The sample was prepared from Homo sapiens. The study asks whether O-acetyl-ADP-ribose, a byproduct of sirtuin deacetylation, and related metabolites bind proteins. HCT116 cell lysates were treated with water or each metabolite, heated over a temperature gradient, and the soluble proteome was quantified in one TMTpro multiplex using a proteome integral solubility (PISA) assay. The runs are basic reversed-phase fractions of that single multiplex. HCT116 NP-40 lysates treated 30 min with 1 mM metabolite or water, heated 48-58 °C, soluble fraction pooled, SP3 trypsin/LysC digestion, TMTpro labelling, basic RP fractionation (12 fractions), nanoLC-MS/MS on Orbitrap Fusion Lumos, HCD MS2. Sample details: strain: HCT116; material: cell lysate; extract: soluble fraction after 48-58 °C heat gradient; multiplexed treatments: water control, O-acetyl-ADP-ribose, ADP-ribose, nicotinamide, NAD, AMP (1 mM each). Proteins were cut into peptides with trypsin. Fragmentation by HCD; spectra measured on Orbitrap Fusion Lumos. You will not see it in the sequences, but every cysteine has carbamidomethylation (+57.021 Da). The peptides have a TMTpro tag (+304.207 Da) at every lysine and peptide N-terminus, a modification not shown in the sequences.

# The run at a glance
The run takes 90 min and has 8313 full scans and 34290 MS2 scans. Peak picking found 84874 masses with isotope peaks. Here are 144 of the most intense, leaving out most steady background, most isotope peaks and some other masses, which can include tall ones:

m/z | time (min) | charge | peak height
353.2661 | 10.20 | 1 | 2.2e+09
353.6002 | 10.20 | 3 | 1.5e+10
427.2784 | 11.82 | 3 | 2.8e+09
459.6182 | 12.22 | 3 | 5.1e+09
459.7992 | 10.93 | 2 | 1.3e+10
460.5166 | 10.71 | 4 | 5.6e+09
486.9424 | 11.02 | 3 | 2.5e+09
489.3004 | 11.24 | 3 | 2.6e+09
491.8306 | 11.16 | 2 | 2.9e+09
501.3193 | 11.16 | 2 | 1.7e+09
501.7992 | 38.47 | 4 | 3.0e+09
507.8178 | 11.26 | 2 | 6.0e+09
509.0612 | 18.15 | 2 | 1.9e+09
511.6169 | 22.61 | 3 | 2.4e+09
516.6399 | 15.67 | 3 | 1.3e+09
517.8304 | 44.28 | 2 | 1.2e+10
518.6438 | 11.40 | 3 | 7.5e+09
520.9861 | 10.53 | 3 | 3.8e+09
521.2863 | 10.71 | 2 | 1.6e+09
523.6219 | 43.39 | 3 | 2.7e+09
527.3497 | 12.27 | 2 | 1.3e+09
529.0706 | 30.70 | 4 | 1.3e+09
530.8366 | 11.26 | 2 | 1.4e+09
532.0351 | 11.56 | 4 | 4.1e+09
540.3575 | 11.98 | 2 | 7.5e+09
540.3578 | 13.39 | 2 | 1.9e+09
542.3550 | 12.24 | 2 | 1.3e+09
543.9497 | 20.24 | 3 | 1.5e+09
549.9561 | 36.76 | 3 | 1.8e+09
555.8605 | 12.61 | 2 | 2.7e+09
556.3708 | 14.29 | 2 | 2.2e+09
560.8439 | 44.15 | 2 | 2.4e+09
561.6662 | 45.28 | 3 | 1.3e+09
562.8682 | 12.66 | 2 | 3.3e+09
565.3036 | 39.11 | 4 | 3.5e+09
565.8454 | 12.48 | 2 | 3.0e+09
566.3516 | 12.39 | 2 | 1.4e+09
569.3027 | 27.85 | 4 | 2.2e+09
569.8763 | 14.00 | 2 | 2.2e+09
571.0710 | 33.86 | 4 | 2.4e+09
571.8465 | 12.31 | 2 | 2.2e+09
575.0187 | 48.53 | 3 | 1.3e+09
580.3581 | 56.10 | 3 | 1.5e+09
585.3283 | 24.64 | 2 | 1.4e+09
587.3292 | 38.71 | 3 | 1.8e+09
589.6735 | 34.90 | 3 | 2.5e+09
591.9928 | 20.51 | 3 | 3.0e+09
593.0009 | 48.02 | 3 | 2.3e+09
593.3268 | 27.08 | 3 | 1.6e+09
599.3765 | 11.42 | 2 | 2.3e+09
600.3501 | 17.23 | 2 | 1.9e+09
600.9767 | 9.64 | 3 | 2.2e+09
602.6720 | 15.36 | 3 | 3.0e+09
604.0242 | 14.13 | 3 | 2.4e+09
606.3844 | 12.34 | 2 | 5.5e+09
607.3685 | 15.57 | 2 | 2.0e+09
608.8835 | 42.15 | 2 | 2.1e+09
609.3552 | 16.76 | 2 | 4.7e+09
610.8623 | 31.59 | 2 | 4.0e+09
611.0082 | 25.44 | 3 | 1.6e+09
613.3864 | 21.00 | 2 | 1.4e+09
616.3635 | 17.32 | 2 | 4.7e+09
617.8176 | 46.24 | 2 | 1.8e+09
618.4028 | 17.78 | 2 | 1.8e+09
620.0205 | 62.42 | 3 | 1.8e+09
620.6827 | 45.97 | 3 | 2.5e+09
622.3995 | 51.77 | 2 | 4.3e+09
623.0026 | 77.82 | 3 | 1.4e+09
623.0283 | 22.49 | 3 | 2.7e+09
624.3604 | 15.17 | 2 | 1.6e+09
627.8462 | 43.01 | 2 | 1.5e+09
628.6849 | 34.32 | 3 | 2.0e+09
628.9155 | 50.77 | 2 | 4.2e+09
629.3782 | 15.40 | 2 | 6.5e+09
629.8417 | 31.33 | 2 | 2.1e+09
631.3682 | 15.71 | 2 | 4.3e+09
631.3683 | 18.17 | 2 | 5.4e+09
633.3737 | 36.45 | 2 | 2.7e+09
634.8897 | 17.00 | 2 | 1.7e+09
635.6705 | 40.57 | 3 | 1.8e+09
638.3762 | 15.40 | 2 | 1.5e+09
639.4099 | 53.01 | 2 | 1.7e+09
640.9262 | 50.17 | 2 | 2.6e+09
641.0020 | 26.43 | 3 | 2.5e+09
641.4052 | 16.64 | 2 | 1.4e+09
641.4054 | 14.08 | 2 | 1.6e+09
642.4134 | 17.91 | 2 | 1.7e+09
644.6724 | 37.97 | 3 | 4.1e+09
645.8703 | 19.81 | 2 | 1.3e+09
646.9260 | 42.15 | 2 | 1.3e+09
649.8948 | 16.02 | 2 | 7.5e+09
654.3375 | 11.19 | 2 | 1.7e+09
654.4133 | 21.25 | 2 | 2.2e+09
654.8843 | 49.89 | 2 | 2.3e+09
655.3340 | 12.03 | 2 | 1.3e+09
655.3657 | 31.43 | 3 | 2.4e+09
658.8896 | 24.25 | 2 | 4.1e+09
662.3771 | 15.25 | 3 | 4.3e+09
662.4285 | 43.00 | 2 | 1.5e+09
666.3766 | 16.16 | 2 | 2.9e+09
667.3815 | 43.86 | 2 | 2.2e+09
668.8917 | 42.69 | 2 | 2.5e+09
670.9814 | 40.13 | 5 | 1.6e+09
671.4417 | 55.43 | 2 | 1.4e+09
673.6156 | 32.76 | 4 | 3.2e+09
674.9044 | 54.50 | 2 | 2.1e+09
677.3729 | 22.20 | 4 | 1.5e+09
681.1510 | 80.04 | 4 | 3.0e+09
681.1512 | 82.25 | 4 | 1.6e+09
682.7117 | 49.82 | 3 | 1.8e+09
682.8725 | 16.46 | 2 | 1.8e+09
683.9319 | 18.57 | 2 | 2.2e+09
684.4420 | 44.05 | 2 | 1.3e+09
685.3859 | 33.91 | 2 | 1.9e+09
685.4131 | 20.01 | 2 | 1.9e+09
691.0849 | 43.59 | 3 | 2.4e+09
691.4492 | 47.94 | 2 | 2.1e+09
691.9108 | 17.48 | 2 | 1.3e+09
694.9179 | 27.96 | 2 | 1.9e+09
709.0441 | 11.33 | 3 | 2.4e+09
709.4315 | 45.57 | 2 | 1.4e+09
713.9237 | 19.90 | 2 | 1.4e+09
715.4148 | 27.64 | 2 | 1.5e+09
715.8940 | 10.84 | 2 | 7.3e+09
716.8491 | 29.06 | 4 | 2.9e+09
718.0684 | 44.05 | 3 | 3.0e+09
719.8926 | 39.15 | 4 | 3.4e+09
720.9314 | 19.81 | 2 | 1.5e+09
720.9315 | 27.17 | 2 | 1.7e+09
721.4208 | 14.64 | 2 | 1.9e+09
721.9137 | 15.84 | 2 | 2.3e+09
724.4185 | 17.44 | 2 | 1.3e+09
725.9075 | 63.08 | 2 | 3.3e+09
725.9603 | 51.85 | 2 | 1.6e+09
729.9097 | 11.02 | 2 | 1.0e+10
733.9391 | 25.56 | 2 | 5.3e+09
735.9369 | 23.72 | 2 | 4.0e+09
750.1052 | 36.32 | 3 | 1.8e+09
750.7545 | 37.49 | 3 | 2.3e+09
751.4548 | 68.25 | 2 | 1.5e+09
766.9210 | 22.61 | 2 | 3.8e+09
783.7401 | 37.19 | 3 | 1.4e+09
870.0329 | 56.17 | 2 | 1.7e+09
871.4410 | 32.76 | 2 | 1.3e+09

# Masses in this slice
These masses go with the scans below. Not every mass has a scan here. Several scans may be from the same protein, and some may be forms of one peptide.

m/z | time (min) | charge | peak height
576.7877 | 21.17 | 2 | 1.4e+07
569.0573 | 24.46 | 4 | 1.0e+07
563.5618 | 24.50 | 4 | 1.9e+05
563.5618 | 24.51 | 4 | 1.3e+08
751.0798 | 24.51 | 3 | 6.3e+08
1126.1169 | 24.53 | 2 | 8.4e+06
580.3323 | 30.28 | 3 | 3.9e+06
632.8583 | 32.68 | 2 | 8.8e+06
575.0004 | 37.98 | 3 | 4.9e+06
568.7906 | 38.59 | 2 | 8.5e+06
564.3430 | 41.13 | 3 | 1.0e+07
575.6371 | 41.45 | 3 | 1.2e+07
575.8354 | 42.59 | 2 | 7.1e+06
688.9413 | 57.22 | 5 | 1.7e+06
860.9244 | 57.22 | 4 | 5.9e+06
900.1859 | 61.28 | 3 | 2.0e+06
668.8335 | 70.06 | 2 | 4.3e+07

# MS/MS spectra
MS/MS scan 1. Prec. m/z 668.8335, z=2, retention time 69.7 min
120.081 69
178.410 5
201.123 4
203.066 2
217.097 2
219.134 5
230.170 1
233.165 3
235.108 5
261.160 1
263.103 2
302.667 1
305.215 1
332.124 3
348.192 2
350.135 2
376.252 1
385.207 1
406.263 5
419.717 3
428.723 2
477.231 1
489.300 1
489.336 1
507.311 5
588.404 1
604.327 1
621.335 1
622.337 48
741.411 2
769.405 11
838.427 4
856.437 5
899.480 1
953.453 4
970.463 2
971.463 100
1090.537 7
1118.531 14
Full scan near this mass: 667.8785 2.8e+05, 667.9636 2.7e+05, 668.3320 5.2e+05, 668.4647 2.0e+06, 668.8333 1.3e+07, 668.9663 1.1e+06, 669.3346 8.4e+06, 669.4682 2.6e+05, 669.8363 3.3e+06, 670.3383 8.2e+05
Annotation: 219.13 y2 +LS, 406.26 b1 +T, 507.31 b2 +T, 622.34 b3 +D, 769.41 b4 +F, 856.44 b5 +S, 971.46 b6 +D, 1118.53 b7 +F, 201.12 y2-H2O, 348.19 y3-H2O, 489.30 b2-H2O, 604.33 b3-H2O, 838.43 b5-H2O, 953.45 b6-H2O, 741.41 a4, 1090.54 a7, 203.07 int(SD), 217.10 int(FS-H2O), 233.17 int(FL-CO), 235.11 int(FS), 261.16 int(FL), 263.10 int(DF), 332.12 int(DFS-H2O), 350.14 int(DFS), 120.08 Imm-F, 305.22 whole tag
Peptide: TTDFSDFLS
Estimated probability: 99%
Protein: Cysteine and histidine-rich domain-containing protein 1 (CHORDC1, Q9UHD1)

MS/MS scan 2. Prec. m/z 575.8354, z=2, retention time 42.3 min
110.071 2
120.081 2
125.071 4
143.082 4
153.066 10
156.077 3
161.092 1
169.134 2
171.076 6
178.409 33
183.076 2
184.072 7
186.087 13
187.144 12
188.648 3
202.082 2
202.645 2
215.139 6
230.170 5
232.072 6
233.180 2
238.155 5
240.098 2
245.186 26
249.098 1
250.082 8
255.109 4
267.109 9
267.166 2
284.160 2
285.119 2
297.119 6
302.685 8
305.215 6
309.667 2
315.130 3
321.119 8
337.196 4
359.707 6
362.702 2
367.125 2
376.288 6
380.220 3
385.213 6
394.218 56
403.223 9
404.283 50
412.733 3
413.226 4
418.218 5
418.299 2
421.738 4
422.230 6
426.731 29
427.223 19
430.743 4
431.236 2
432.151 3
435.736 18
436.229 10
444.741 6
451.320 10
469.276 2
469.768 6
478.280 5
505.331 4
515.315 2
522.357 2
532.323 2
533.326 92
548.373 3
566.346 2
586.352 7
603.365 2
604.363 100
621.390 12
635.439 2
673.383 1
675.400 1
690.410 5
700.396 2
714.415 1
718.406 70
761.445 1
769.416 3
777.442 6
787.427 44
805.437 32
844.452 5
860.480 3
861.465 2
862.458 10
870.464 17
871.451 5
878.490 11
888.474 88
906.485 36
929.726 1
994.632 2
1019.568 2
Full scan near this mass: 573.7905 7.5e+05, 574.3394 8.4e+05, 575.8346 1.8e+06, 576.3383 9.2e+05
Annotation: 245.19 y2 +LL, 404.28 b1 +V, 533.33 b2 +E, 604.36 b3 +A, 718.41 b4 +N, 805.44 b5 +S, 906.49 b6 +T, 1019.57 b7 +L, 515.32 b2-H2O, 586.35 b3-H2O, 700.40 b4-H2O, 787.43 b5-H2O, 888.47 b6-H2O, 376.29 a1, 505.33 a2, 690.41 a4, 777.44 a5, 878.49 a6, 184.07 int(NS-H2O), 186.09 int(AN), 187.14 int(TL-CO), 202.08 int(NS), 215.14 int(TL), 297.12 int(EAN-H2O), 315.13 int(EAN), 305.22 whole tag
Peptide: VEANSTLL
Estimated probability: 99%
Protein: Cysteine and histidine-rich domain-containing protein 1 (CHORDC1, Q9UHD1)

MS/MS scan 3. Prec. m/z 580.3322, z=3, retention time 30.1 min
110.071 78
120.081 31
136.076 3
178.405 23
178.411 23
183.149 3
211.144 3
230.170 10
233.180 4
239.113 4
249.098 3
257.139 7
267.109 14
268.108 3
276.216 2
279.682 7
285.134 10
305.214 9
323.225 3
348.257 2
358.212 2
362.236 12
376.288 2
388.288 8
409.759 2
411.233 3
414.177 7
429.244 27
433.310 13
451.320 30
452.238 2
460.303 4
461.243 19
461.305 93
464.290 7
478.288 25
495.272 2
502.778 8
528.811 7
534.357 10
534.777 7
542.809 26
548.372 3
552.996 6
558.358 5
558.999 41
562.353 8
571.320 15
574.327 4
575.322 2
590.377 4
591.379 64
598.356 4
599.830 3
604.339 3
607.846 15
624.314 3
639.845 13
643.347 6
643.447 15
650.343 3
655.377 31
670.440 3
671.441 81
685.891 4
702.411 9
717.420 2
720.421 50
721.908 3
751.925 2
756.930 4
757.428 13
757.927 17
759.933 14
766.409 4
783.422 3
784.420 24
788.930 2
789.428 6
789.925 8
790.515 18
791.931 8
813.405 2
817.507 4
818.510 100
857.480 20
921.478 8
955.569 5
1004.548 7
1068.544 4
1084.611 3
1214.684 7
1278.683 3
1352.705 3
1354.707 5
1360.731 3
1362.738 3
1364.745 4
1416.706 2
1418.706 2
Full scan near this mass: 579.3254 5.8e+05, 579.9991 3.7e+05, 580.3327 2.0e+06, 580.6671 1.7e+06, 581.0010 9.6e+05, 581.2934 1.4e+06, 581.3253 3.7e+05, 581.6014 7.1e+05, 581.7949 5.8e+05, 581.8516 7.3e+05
Annotation: 451.32 y1 +K, 598.36 y2 +M[Oxidation], 655.38 y3 +G, 784.42 y4 +E, 921.48 y5 +H, 461.24 y5++, 1068.54 y6 +F, 534.78 y6++, 1278.68 y8 +PI, 639.85 y8++, 362.24 b1 +G, 461.31 b2 +V, 558.36 b3 +P, 671.44 b4 +I, 818.51 b5 +F, 955.57 b6 +H, 478.29 b6++, 1084.61 b7 +E, 542.81 b7++, 571.32 b8++ +G, 534.36 y2-CH4SO, 591.38 y3-CH4SO, 720.42 y4-CH4SO, 766.41 y4-H2O, 857.48 y5-CH4SO, 429.24 y5-CH4SO++, 452.24 y5-H2O++, 1004.55 y6-CH4SO, 502.78 y6-CH4SO++, 1214.68 y8-CH4SO, 607.85 y8-CH4SO++, 1360.73 y9-NH3, 433.31 a2, 643.45 a4, 790.52 a5, 559.00 prec-CH4SO+++, 574.33 prec-H2O+++, 183.15 int(PI-CO), 211.14 int(PI), 239.11 int(HE-CO), 249.10 int(HE-H2O), 257.14 int(FH-CO), 267.11 int(HE), 285.13 int(FH), 358.21 int(PIF), 414.18 int(FHE), 495.27 int(PIFH), 624.31 int(PIFHE), 110.07 Imm-H, 120.08 Imm-F, 305.21 whole tag
Peptide: GVPIFHEGM[Oxidation]K
Estimated probability: 99%
Protein: Cysteine and histidine-rich domain-containing protein 1 (CHORDC1, Q9UHD1)

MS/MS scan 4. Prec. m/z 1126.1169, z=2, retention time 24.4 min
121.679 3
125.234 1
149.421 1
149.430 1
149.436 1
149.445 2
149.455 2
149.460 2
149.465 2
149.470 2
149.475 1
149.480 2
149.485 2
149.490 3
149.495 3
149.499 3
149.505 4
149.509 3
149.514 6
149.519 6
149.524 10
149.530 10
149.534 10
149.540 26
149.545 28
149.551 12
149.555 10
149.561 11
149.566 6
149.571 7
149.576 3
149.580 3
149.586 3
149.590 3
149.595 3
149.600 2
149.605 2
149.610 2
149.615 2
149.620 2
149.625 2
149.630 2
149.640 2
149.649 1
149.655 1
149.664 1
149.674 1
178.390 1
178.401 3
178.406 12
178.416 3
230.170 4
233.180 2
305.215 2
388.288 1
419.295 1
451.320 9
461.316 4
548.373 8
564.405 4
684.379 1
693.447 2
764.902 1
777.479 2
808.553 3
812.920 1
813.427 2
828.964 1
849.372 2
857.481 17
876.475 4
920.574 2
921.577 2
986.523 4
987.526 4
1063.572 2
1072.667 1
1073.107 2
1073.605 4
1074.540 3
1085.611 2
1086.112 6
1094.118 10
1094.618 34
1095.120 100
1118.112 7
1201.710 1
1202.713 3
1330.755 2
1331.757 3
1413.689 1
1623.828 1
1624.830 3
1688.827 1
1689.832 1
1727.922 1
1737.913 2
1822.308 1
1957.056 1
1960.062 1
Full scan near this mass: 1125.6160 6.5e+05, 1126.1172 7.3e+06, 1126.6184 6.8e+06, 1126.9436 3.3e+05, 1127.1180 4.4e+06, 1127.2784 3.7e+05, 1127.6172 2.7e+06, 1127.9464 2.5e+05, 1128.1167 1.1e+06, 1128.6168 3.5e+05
Annotation: 451.32 y1 +K, 564.41 y2 +L, 693.45 y3 +E, 920.57 y5 +NL, 461.32 b1 +R, 857.48 b5, 986.52 b6 +E, 1201.71 y8-CH4SO, 1330.76 y9-CH4SO, 1623.83 b12-CH4SO, 1094.12 prec-CH4SO++, 305.22 whole tag, 921.58 y5 isotope, 987.53 b6 isotope
Peptide: RPSPDEPM[Oxidation]TNLELK
Estimated probability: 90%
Protein: Cysteine and histidine-rich domain-containing protein 1 (CHORDC1, Q9UHD1)

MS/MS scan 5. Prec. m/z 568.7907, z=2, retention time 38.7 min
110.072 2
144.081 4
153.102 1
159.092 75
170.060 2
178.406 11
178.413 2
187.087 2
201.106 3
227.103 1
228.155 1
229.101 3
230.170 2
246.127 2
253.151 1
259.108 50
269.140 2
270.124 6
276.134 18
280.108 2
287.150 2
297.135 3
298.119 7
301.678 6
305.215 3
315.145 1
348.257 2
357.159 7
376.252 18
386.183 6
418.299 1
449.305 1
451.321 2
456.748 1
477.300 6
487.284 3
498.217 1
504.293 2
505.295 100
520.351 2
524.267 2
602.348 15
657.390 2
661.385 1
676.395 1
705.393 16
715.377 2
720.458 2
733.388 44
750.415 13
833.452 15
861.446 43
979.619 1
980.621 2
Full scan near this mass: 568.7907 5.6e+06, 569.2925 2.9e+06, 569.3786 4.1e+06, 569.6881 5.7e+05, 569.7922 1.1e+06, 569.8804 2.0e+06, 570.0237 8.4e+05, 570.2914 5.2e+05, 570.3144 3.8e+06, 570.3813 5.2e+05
Annotation: 276.13 y2 +WA, 376.25 b1 +A, 505.30 b2 +E, 602.35 b3 +P, 733.39 b4 +M, 861.45 b5 +Q, 386.18 y3-H2O, 487.28 b2-H2O, 715.38 b4-H2O, 348.26 a1, 477.30 a2, 705.39 a4, 833.45 a5, 201.11 int(PM-CO), 227.10 int(EP), 229.10 int(PM), 287.15 int(QW-CO), 315.15 int(QW), 357.16 int(PMQ), 159.09 Imm-W, 305.22 whole tag
Peptide: AEPMQWA
Estimated probability: 95%
Protein: Cysteine and histidine-rich domain-containing protein 1 (CHORDC1, Q9UHD1)

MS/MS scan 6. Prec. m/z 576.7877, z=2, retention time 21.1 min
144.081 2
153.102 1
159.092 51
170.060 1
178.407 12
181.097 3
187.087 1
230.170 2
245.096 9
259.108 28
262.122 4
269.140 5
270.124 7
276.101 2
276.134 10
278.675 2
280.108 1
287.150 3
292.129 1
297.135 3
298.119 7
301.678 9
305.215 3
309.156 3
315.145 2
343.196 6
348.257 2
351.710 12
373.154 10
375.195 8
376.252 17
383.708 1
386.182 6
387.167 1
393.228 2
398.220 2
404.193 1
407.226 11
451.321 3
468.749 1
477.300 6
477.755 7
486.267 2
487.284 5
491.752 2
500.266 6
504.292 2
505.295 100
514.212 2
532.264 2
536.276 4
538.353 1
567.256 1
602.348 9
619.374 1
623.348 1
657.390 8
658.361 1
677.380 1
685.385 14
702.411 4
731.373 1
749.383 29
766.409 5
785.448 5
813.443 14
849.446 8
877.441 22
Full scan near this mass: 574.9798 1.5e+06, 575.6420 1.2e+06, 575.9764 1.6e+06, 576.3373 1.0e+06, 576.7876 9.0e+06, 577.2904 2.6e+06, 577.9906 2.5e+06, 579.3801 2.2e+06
Relative to scan 5, this peptide measures about 15.99 Da heavier. Shared peaks include that scan's b1, b2, b3 and y2. Shifted by that mass: that scan's b4 to 749.38, b5 to 877.44.
Annotation: 276.13 y2 +WA, 404.19 y3 +Q, 376.25 b1 +A, 505.30 b2 +E, 602.35 b3 +P, 749.38 b4 +M[Oxidation], 877.44 b5 +Q, 386.18 y3-H2O, 387.17 y3-NH3, 487.28 b2-H2O, 685.39 b4-CH4SO, 731.37 b4-H2O, 813.44 b5-CH4SO, 348.26 a1, 477.30 a2, 849.45 a5, 245.10 int(PM[Oxidation]), 276.10 int(M[Oxidation]Q), 287.15 int(QW-CO), 315.15 int(QW), 373.15 int(PM[Oxidation]Q), 159.09 Imm-W, 305.22 whole tag
Peptide: AEPM[Oxidation]QWA
Estimated probability: 98%
Protein: Cysteine and histidine-rich domain-containing protein 1 (CHORDC1, Q9UHD1)

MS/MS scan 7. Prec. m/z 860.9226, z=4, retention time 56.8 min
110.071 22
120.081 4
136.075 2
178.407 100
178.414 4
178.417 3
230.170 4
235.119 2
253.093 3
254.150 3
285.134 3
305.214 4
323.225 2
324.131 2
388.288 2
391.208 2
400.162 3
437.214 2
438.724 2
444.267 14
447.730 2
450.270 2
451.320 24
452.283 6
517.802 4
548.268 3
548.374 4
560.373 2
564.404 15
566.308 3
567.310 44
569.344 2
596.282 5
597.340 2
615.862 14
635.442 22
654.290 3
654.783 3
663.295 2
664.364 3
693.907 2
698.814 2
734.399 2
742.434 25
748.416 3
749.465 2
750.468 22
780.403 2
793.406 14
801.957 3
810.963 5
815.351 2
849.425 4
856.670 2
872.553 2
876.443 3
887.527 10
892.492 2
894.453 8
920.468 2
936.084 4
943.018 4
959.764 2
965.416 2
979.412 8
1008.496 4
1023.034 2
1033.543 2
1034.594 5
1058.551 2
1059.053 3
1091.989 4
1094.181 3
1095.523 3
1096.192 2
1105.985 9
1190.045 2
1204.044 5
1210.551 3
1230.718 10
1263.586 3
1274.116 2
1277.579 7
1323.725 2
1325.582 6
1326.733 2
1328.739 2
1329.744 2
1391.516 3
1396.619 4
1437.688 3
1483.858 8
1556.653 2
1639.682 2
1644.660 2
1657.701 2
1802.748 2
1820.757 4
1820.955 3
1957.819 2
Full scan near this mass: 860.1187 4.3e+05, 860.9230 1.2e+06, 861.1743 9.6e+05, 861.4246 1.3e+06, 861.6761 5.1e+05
Annotation: 451.32 y1 +K, 564.40 y2 +L, 635.44 y3 +A, 750.47 y4 +D, 887.53 y5 +H, 444.27 y5++, 1034.59 y6 +F, 517.80 y6++, 1230.72 y8 +PV, 615.86 y8++, 693.91 y10++ +GV, 1483.86 y11 +P, 742.43 y11++, 810.96 y12++ +H, 892.49 y13++ +Y, 943.02 y14++ +T, 1023.03 y15++ +C, 1058.55 y16++ +A, 1274.12 y20++, 1437.69 y23++ +PET, 452.28 b1 +F, 567.31 b2 +D, 664.36 b3 +P, 793.41 b4 +E, 894.45 b5 +T, 1008.50 b6 +N, 1095.52 b7 +S, 1210.55 b8 +D, 1325.58 b9 +D, 1396.62 b10 +A, 1556.65 b11 +C, 1657.70 b12 +T, 1820.76 b13 +Y, 1957.82 b14 +H, 979.41 b14++, 1105.99 b17++ +PGV, 1204.04 b19++ +PV, 1277.58 b20++ +F, 936.08 b22+++ +HD, 959.76 b23+++ +A, 801.96 y12-H2O++, 876.44 b5-H2O, 1639.68 b12-H2O, 1802.75 b13-H2O, 856.67 prec-NH3++++, 235.12 int(HP), 253.09 int(HD), 254.15 int(PGV), 285.13 int(FH), 324.13 int(HDA), 391.21 int(HPGV), 400.16 int(FHD), 437.21 int(HDAL), 450.27 int(PGVPV), 596.28 int(PVFHD), 597.34 int(PGVPVF), 110.07 Imm-H, 120.08 Imm-F, 136.08 Imm-Y, 305.21 whole tag, 1059.05 y16++ isotope
Peptide: FDPETNSDDACTYHPGVPVFHDALK
Estimated probability: 99%
Protein: Cysteine and histidine-rich domain-containing protein 1 (CHORDC1, Q9UHD1)

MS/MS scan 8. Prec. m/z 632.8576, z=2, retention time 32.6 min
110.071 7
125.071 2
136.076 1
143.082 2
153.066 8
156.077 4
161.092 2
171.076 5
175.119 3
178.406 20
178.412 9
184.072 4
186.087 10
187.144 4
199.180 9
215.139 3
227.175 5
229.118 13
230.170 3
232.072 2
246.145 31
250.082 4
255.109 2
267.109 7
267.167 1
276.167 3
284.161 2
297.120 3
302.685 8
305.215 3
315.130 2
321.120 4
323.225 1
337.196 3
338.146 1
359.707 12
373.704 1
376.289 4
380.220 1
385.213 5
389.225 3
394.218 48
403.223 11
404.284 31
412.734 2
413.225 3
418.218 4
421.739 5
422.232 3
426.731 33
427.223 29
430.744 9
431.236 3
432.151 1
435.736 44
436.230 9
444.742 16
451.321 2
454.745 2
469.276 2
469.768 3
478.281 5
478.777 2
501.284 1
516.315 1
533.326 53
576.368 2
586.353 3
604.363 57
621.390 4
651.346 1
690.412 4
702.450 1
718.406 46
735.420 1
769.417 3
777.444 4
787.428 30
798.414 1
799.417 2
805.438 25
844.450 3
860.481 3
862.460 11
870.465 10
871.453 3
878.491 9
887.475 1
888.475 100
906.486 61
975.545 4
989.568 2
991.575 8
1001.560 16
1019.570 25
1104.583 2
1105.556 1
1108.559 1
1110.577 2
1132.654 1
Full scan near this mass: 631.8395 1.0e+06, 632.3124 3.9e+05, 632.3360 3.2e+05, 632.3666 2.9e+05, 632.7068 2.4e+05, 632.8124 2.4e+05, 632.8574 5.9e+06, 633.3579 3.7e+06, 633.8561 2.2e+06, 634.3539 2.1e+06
Compared with scan 2, the neutral mass is about 114.04 Da heavier. Recurring here: that scan's b1, b2, b3, b4, b5, b6 and b7.
Annotation: 246.15 y2 +LN, 404.28 b1 +V, 533.33 b2 +E, 604.36 b3 +A, 718.41 b4 +N, 805.44 b5 +S, 906.49 b6 +T, 1019.57 b7 +L, 1132.65 b8 +L, 229.12 y2-NH3, 586.35 b3-H2O, 787.43 b5-H2O, 888.48 b6-H2O, 1001.56 b7-H2O, 376.29 a1, 576.37 a3, 690.41 a4, 777.44 a5, 878.49 a6, 991.58 a7, 186.09 int(AN), 187.14 int(TL-CO), 199.18 int(LL-CO), 215.14 int(TL), 227.18 int(LL), 297.12 int(EAN-H2O), 315.13 int(EAN), 305.22 whole tag
Peptide: VEANSTLLN
Estimated probability: 99%
Protein: Cysteine and histidine-rich domain-containing protein 1 (CHORDC1, Q9UHD1)

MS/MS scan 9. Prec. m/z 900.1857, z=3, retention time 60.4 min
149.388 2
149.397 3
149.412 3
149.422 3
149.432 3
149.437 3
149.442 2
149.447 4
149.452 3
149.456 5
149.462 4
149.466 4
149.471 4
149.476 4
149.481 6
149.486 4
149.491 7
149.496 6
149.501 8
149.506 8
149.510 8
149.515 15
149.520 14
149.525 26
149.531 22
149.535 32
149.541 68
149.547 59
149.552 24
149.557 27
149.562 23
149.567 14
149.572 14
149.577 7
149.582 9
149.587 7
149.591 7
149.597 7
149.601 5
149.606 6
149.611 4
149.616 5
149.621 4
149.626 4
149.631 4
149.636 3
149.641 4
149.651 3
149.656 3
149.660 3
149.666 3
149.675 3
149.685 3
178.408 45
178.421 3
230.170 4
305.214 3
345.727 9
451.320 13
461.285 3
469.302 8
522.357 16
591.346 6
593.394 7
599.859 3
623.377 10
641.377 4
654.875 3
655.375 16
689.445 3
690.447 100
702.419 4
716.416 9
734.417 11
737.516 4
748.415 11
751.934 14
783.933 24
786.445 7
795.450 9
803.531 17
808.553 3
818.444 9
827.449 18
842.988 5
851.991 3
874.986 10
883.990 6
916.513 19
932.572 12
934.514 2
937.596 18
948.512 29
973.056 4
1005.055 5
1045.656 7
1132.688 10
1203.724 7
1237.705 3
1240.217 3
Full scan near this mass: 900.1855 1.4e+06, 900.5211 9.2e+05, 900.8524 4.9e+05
Annotation: 451.32 y1 +K, 522.36 y2 +A, 593.39 y3 +A, 690.45 y4 +P, 345.73 y4++, 803.53 y5 +L, 932.57 y6 +E, 1045.66 y7 +L, 1132.69 y8 +S, 1203.72 y9 +A, 737.52 b1 +K, 808.55 b2 +A, 937.60 b3 +E, 469.30 b3++, 591.35 b5++ +PM[Oxidation], 655.38 b6++ +Q, 748.42 b7++ +W, 783.93 b8++ +A, 827.45 b9++ +S, 883.99 b10++ +L, 948.51 b11++ +E, 1005.06 b12++ +L, 818.44 b9-H2O++, 874.99 b10-H2O++, 305.21 whole tag
Peptide: KAEPM[Oxidation]QWASLELPAAK
Estimated probability: 99%
Protein: Cysteine and histidine-rich domain-containing protein 1 (CHORDC1, Q9UHD1)

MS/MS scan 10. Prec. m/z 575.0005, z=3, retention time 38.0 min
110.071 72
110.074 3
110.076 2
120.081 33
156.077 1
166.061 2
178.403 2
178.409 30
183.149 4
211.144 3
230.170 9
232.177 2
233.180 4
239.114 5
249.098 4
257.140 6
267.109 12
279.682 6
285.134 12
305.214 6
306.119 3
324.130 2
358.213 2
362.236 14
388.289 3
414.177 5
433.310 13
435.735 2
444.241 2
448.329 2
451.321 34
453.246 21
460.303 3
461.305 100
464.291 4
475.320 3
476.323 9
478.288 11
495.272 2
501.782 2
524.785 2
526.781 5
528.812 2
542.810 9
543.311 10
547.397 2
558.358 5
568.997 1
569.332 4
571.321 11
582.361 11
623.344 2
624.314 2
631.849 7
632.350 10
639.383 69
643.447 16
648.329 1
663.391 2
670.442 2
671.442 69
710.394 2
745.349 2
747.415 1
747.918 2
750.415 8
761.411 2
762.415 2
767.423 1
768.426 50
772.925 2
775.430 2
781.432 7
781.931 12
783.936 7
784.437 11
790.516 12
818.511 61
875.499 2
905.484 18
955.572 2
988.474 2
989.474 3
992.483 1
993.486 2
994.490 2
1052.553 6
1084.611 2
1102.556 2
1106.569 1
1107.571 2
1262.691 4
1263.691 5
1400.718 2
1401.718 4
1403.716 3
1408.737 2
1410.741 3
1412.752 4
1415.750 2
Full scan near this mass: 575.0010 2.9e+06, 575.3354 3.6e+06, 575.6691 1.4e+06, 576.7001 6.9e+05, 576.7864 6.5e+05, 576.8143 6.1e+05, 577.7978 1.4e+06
Compared with scan 3, the neutral mass is about 16.00 Da lighter. Recurring here: scan 3's b4, b5, b6, b6++, b7, b7++, b8++ and y1. Shifted by that mass, divided by the ion's charge: scan 3's y2 to 582.36, y3 to 639.38, y4 to 768.43, y5 to 905.48, y5++ to 453.25.
Annotation: 451.32 y1 +K, 582.36 y2 +M, 639.38 y3 +G, 768.43 y4 +E, 905.48 y5 +H, 453.25 y5++, 1052.55 y6 +F, 526.78 y6++, 1262.69 y8 +PI, 631.85 y8++, 362.24 b1 +G, 461.31 b2 +V, 558.36 b3 +P, 671.44 b4 +I, 818.51 b5 +F, 955.57 b6 +H, 478.29 b6++, 1084.61 b7 +E, 542.81 b7++, 571.32 b8++ +G, 750.42 y4-H2O, 444.24 y5-H2O++, 433.31 a2, 643.45 a4, 790.52 a5, 569.00 prec-H2O+++, 183.15 int(PI-CO), 211.14 int(PI), 239.11 int(HE-CO), 249.10 int(HE-H2O), 257.14 int(FH-CO), 267.11 int(HE), 285.13 int(FH), 306.12 int(HEG-H2O), 324.13 int(HEG), 358.21 int(PIF), 414.18 int(FHE), 495.27 int(PIFH), 624.31 int(PIFHE), 110.07 Imm-H, 120.08 Imm-F, 305.21 whole tag, 543.31 b7++ isotope, 632.35 y8++ isotope, 1263.69 y8 isotope
Peptide: GVPIFHEGMK
Estimated probability: 99%
Protein: Cysteine and histidine-rich domain-containing protein 1 (CHORDC1, Q9UHD1)

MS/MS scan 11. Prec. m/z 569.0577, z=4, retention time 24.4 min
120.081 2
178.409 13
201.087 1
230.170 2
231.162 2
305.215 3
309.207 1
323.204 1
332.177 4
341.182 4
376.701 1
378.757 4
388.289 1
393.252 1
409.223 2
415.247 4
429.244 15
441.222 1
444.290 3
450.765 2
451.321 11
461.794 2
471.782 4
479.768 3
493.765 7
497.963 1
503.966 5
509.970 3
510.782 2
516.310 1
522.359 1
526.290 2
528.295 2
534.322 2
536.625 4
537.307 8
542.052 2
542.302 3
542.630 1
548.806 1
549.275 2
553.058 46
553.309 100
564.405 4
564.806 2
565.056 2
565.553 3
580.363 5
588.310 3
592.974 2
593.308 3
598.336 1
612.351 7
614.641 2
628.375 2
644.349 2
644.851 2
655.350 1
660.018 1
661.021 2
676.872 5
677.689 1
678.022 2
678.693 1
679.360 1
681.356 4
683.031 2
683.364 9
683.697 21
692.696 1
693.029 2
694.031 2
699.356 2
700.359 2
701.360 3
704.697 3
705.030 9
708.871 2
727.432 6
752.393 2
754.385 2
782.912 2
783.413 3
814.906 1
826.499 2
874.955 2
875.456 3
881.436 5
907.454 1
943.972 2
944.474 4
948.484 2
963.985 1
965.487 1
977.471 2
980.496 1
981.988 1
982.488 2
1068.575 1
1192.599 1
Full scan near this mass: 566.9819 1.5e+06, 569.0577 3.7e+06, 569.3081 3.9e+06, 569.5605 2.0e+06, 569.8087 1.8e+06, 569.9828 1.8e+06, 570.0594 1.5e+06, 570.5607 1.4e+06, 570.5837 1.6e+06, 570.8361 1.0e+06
Annotation: 451.32 y1 +K, 564.41 y2 +L, 471.78 y5++ +NLE[Cation:Na], 644.35 y8++ +PM[Oxidation]T, 708.87 y9++ +E, 814.91 y11++ +PD, 231.16 b1++ +R, 323.20 b3++ +PS, 429.24 b5++ +PD, 493.77 b6++ +E, 612.35 y8-CH4SO++, 676.87 y9-CH4SO++, 700.36 y9-NH3++, 782.91 y11-CH4SO++, 628.38 b3-NH3, 553.06 prec-CH4SO++++, 564.81 prec-NH3++++, 305.22 whole tag, 553.31 prec-CH4SO++++ isotope, 565.06 prec-NH3++++ isotope, 644.85 y8++ isotope, 783.41 y11-CH4SO++ isotope
Peptide: RPSPDEPM[Oxidation]TNLELK, carrying a sodium ion in place of a proton (+21.982 Da) at an undetermined site
Estimated probability: 40%
Protein: Cysteine and histidine-rich domain-containing protein 1 (CHORDC1, Q9UHD1), if the peptide is right

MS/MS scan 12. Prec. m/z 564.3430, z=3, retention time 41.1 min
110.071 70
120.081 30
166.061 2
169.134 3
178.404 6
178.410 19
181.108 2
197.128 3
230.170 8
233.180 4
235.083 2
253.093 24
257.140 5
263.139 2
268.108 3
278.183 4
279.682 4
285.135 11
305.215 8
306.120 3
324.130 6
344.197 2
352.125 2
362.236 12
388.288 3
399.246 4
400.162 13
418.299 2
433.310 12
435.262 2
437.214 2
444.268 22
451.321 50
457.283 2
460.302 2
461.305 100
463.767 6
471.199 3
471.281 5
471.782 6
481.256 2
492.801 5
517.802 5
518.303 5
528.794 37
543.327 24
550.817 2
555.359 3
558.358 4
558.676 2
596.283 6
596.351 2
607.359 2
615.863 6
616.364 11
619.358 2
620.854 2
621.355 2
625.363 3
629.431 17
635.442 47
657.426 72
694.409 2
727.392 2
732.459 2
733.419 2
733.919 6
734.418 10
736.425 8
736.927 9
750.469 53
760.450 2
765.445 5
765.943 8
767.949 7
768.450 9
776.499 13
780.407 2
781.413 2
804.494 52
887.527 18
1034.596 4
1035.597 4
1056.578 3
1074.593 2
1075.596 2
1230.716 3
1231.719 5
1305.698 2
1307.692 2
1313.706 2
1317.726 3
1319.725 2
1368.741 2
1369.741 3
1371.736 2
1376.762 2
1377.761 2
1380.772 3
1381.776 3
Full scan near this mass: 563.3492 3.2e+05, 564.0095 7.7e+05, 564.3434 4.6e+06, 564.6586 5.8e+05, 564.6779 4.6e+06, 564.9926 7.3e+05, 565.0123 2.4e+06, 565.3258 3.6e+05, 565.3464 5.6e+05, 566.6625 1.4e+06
Relative to scan 7, this peptide measures about 1749.65 Da lighter. The peaks in common include that scan's y3, y4, y5, y5++, y6, y6++, y8 and y8++.
Annotation: 451.32 y1 +K, 635.44 y3 +AL, 750.47 y4 +D, 887.53 y5 +H, 444.27 y5++, 1034.60 y6 +F, 517.80 y6++, 1230.72 y8 +PV, 615.86 y8++, 362.24 b1 +G, 461.31 b2 +V, 558.36 b3 +P, 657.43 b4 +V, 804.49 b5 +F, 471.28 b6++ +H, 1056.58 b7 +D, 528.79 b7++, 620.85 b9++ +AL, 732.46 y4-H2O, 435.26 y5-H2O++, 433.31 a2, 629.43 a4, 776.50 a5, 169.13 int(VP-CO), 197.13 int(VP), 253.09 int(HD), 257.14 int(FH-CO), 285.14 int(FH), 324.13 int(HDA), 344.20 int(PVF), 400.16 int(FHD), 437.21 int(HDAL), 471.20 int(FHDA), 481.26 int(PVFH), 596.28 int(PVFHD), 110.07 Imm-H, 120.08 Imm-F, 305.22 whole tag, 471.78 b6++ isotope, 518.30 y6++ isotope, 621.36 b9++ isotope, 1035.60 y6 isotope
Peptide: GVPVFHDALK
Estimated probability: 99%
Protein: Cysteine and histidine-rich domain-containing protein 1 (CHORDC1, Q9UHD1)

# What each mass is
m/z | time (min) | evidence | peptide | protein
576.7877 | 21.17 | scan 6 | AEPM[Oxidation]QWA | CHORDC1
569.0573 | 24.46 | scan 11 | RPSPDEPM[Oxidation]TNLELK with a sodium ion in place of a proton (+21.982 Da); the site is not settled (only a guess) | CHORDC1, if the peptide is right
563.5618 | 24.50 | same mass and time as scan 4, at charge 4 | RPSPDEPM[Oxidation]TNLELK | CHORDC1
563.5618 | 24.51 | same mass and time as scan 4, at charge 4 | RPSPDEPM[Oxidation]TNLELK | CHORDC1
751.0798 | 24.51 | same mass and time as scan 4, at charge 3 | RPSPDEPM[Oxidation]TNLELK | CHORDC1
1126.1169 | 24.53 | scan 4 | RPSPDEPM[Oxidation]TNLELK | CHORDC1
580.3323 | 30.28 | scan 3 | GVPIFHEGM[Oxidation]K | CHORDC1
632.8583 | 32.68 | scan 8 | VEANSTLLN | CHORDC1
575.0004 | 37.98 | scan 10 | GVPIFHEGMK | CHORDC1
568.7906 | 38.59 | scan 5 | AEPMQWA | CHORDC1
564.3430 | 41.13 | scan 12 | GVPVFHDALK | CHORDC1
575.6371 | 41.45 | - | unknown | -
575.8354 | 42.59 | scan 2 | VEANSTLL | CHORDC1
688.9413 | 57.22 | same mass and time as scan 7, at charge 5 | FDPETNSDDACTYHPGVPVFHDALK | CHORDC1
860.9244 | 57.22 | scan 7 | FDPETNSDDACTYHPGVPVFHDALK | CHORDC1
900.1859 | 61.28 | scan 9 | KAEPM[Oxidation]QWASLELPAAK | CHORDC1
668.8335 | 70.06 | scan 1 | TTDFSDFLS | CHORDC1

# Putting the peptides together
- Scans 1, 2, 3, 4, 5, 6, 7, 8, 9, 10 and 12: 9 peptides of Cysteine and histidine-rich domain-containing protein 1 (CHORDC1, Q9UHD1). These scans cover residues 14-38, 47-55, 108-121, 181-190, 257-265 and 306-321 of its 332 residues. Scan 11 may belong here too.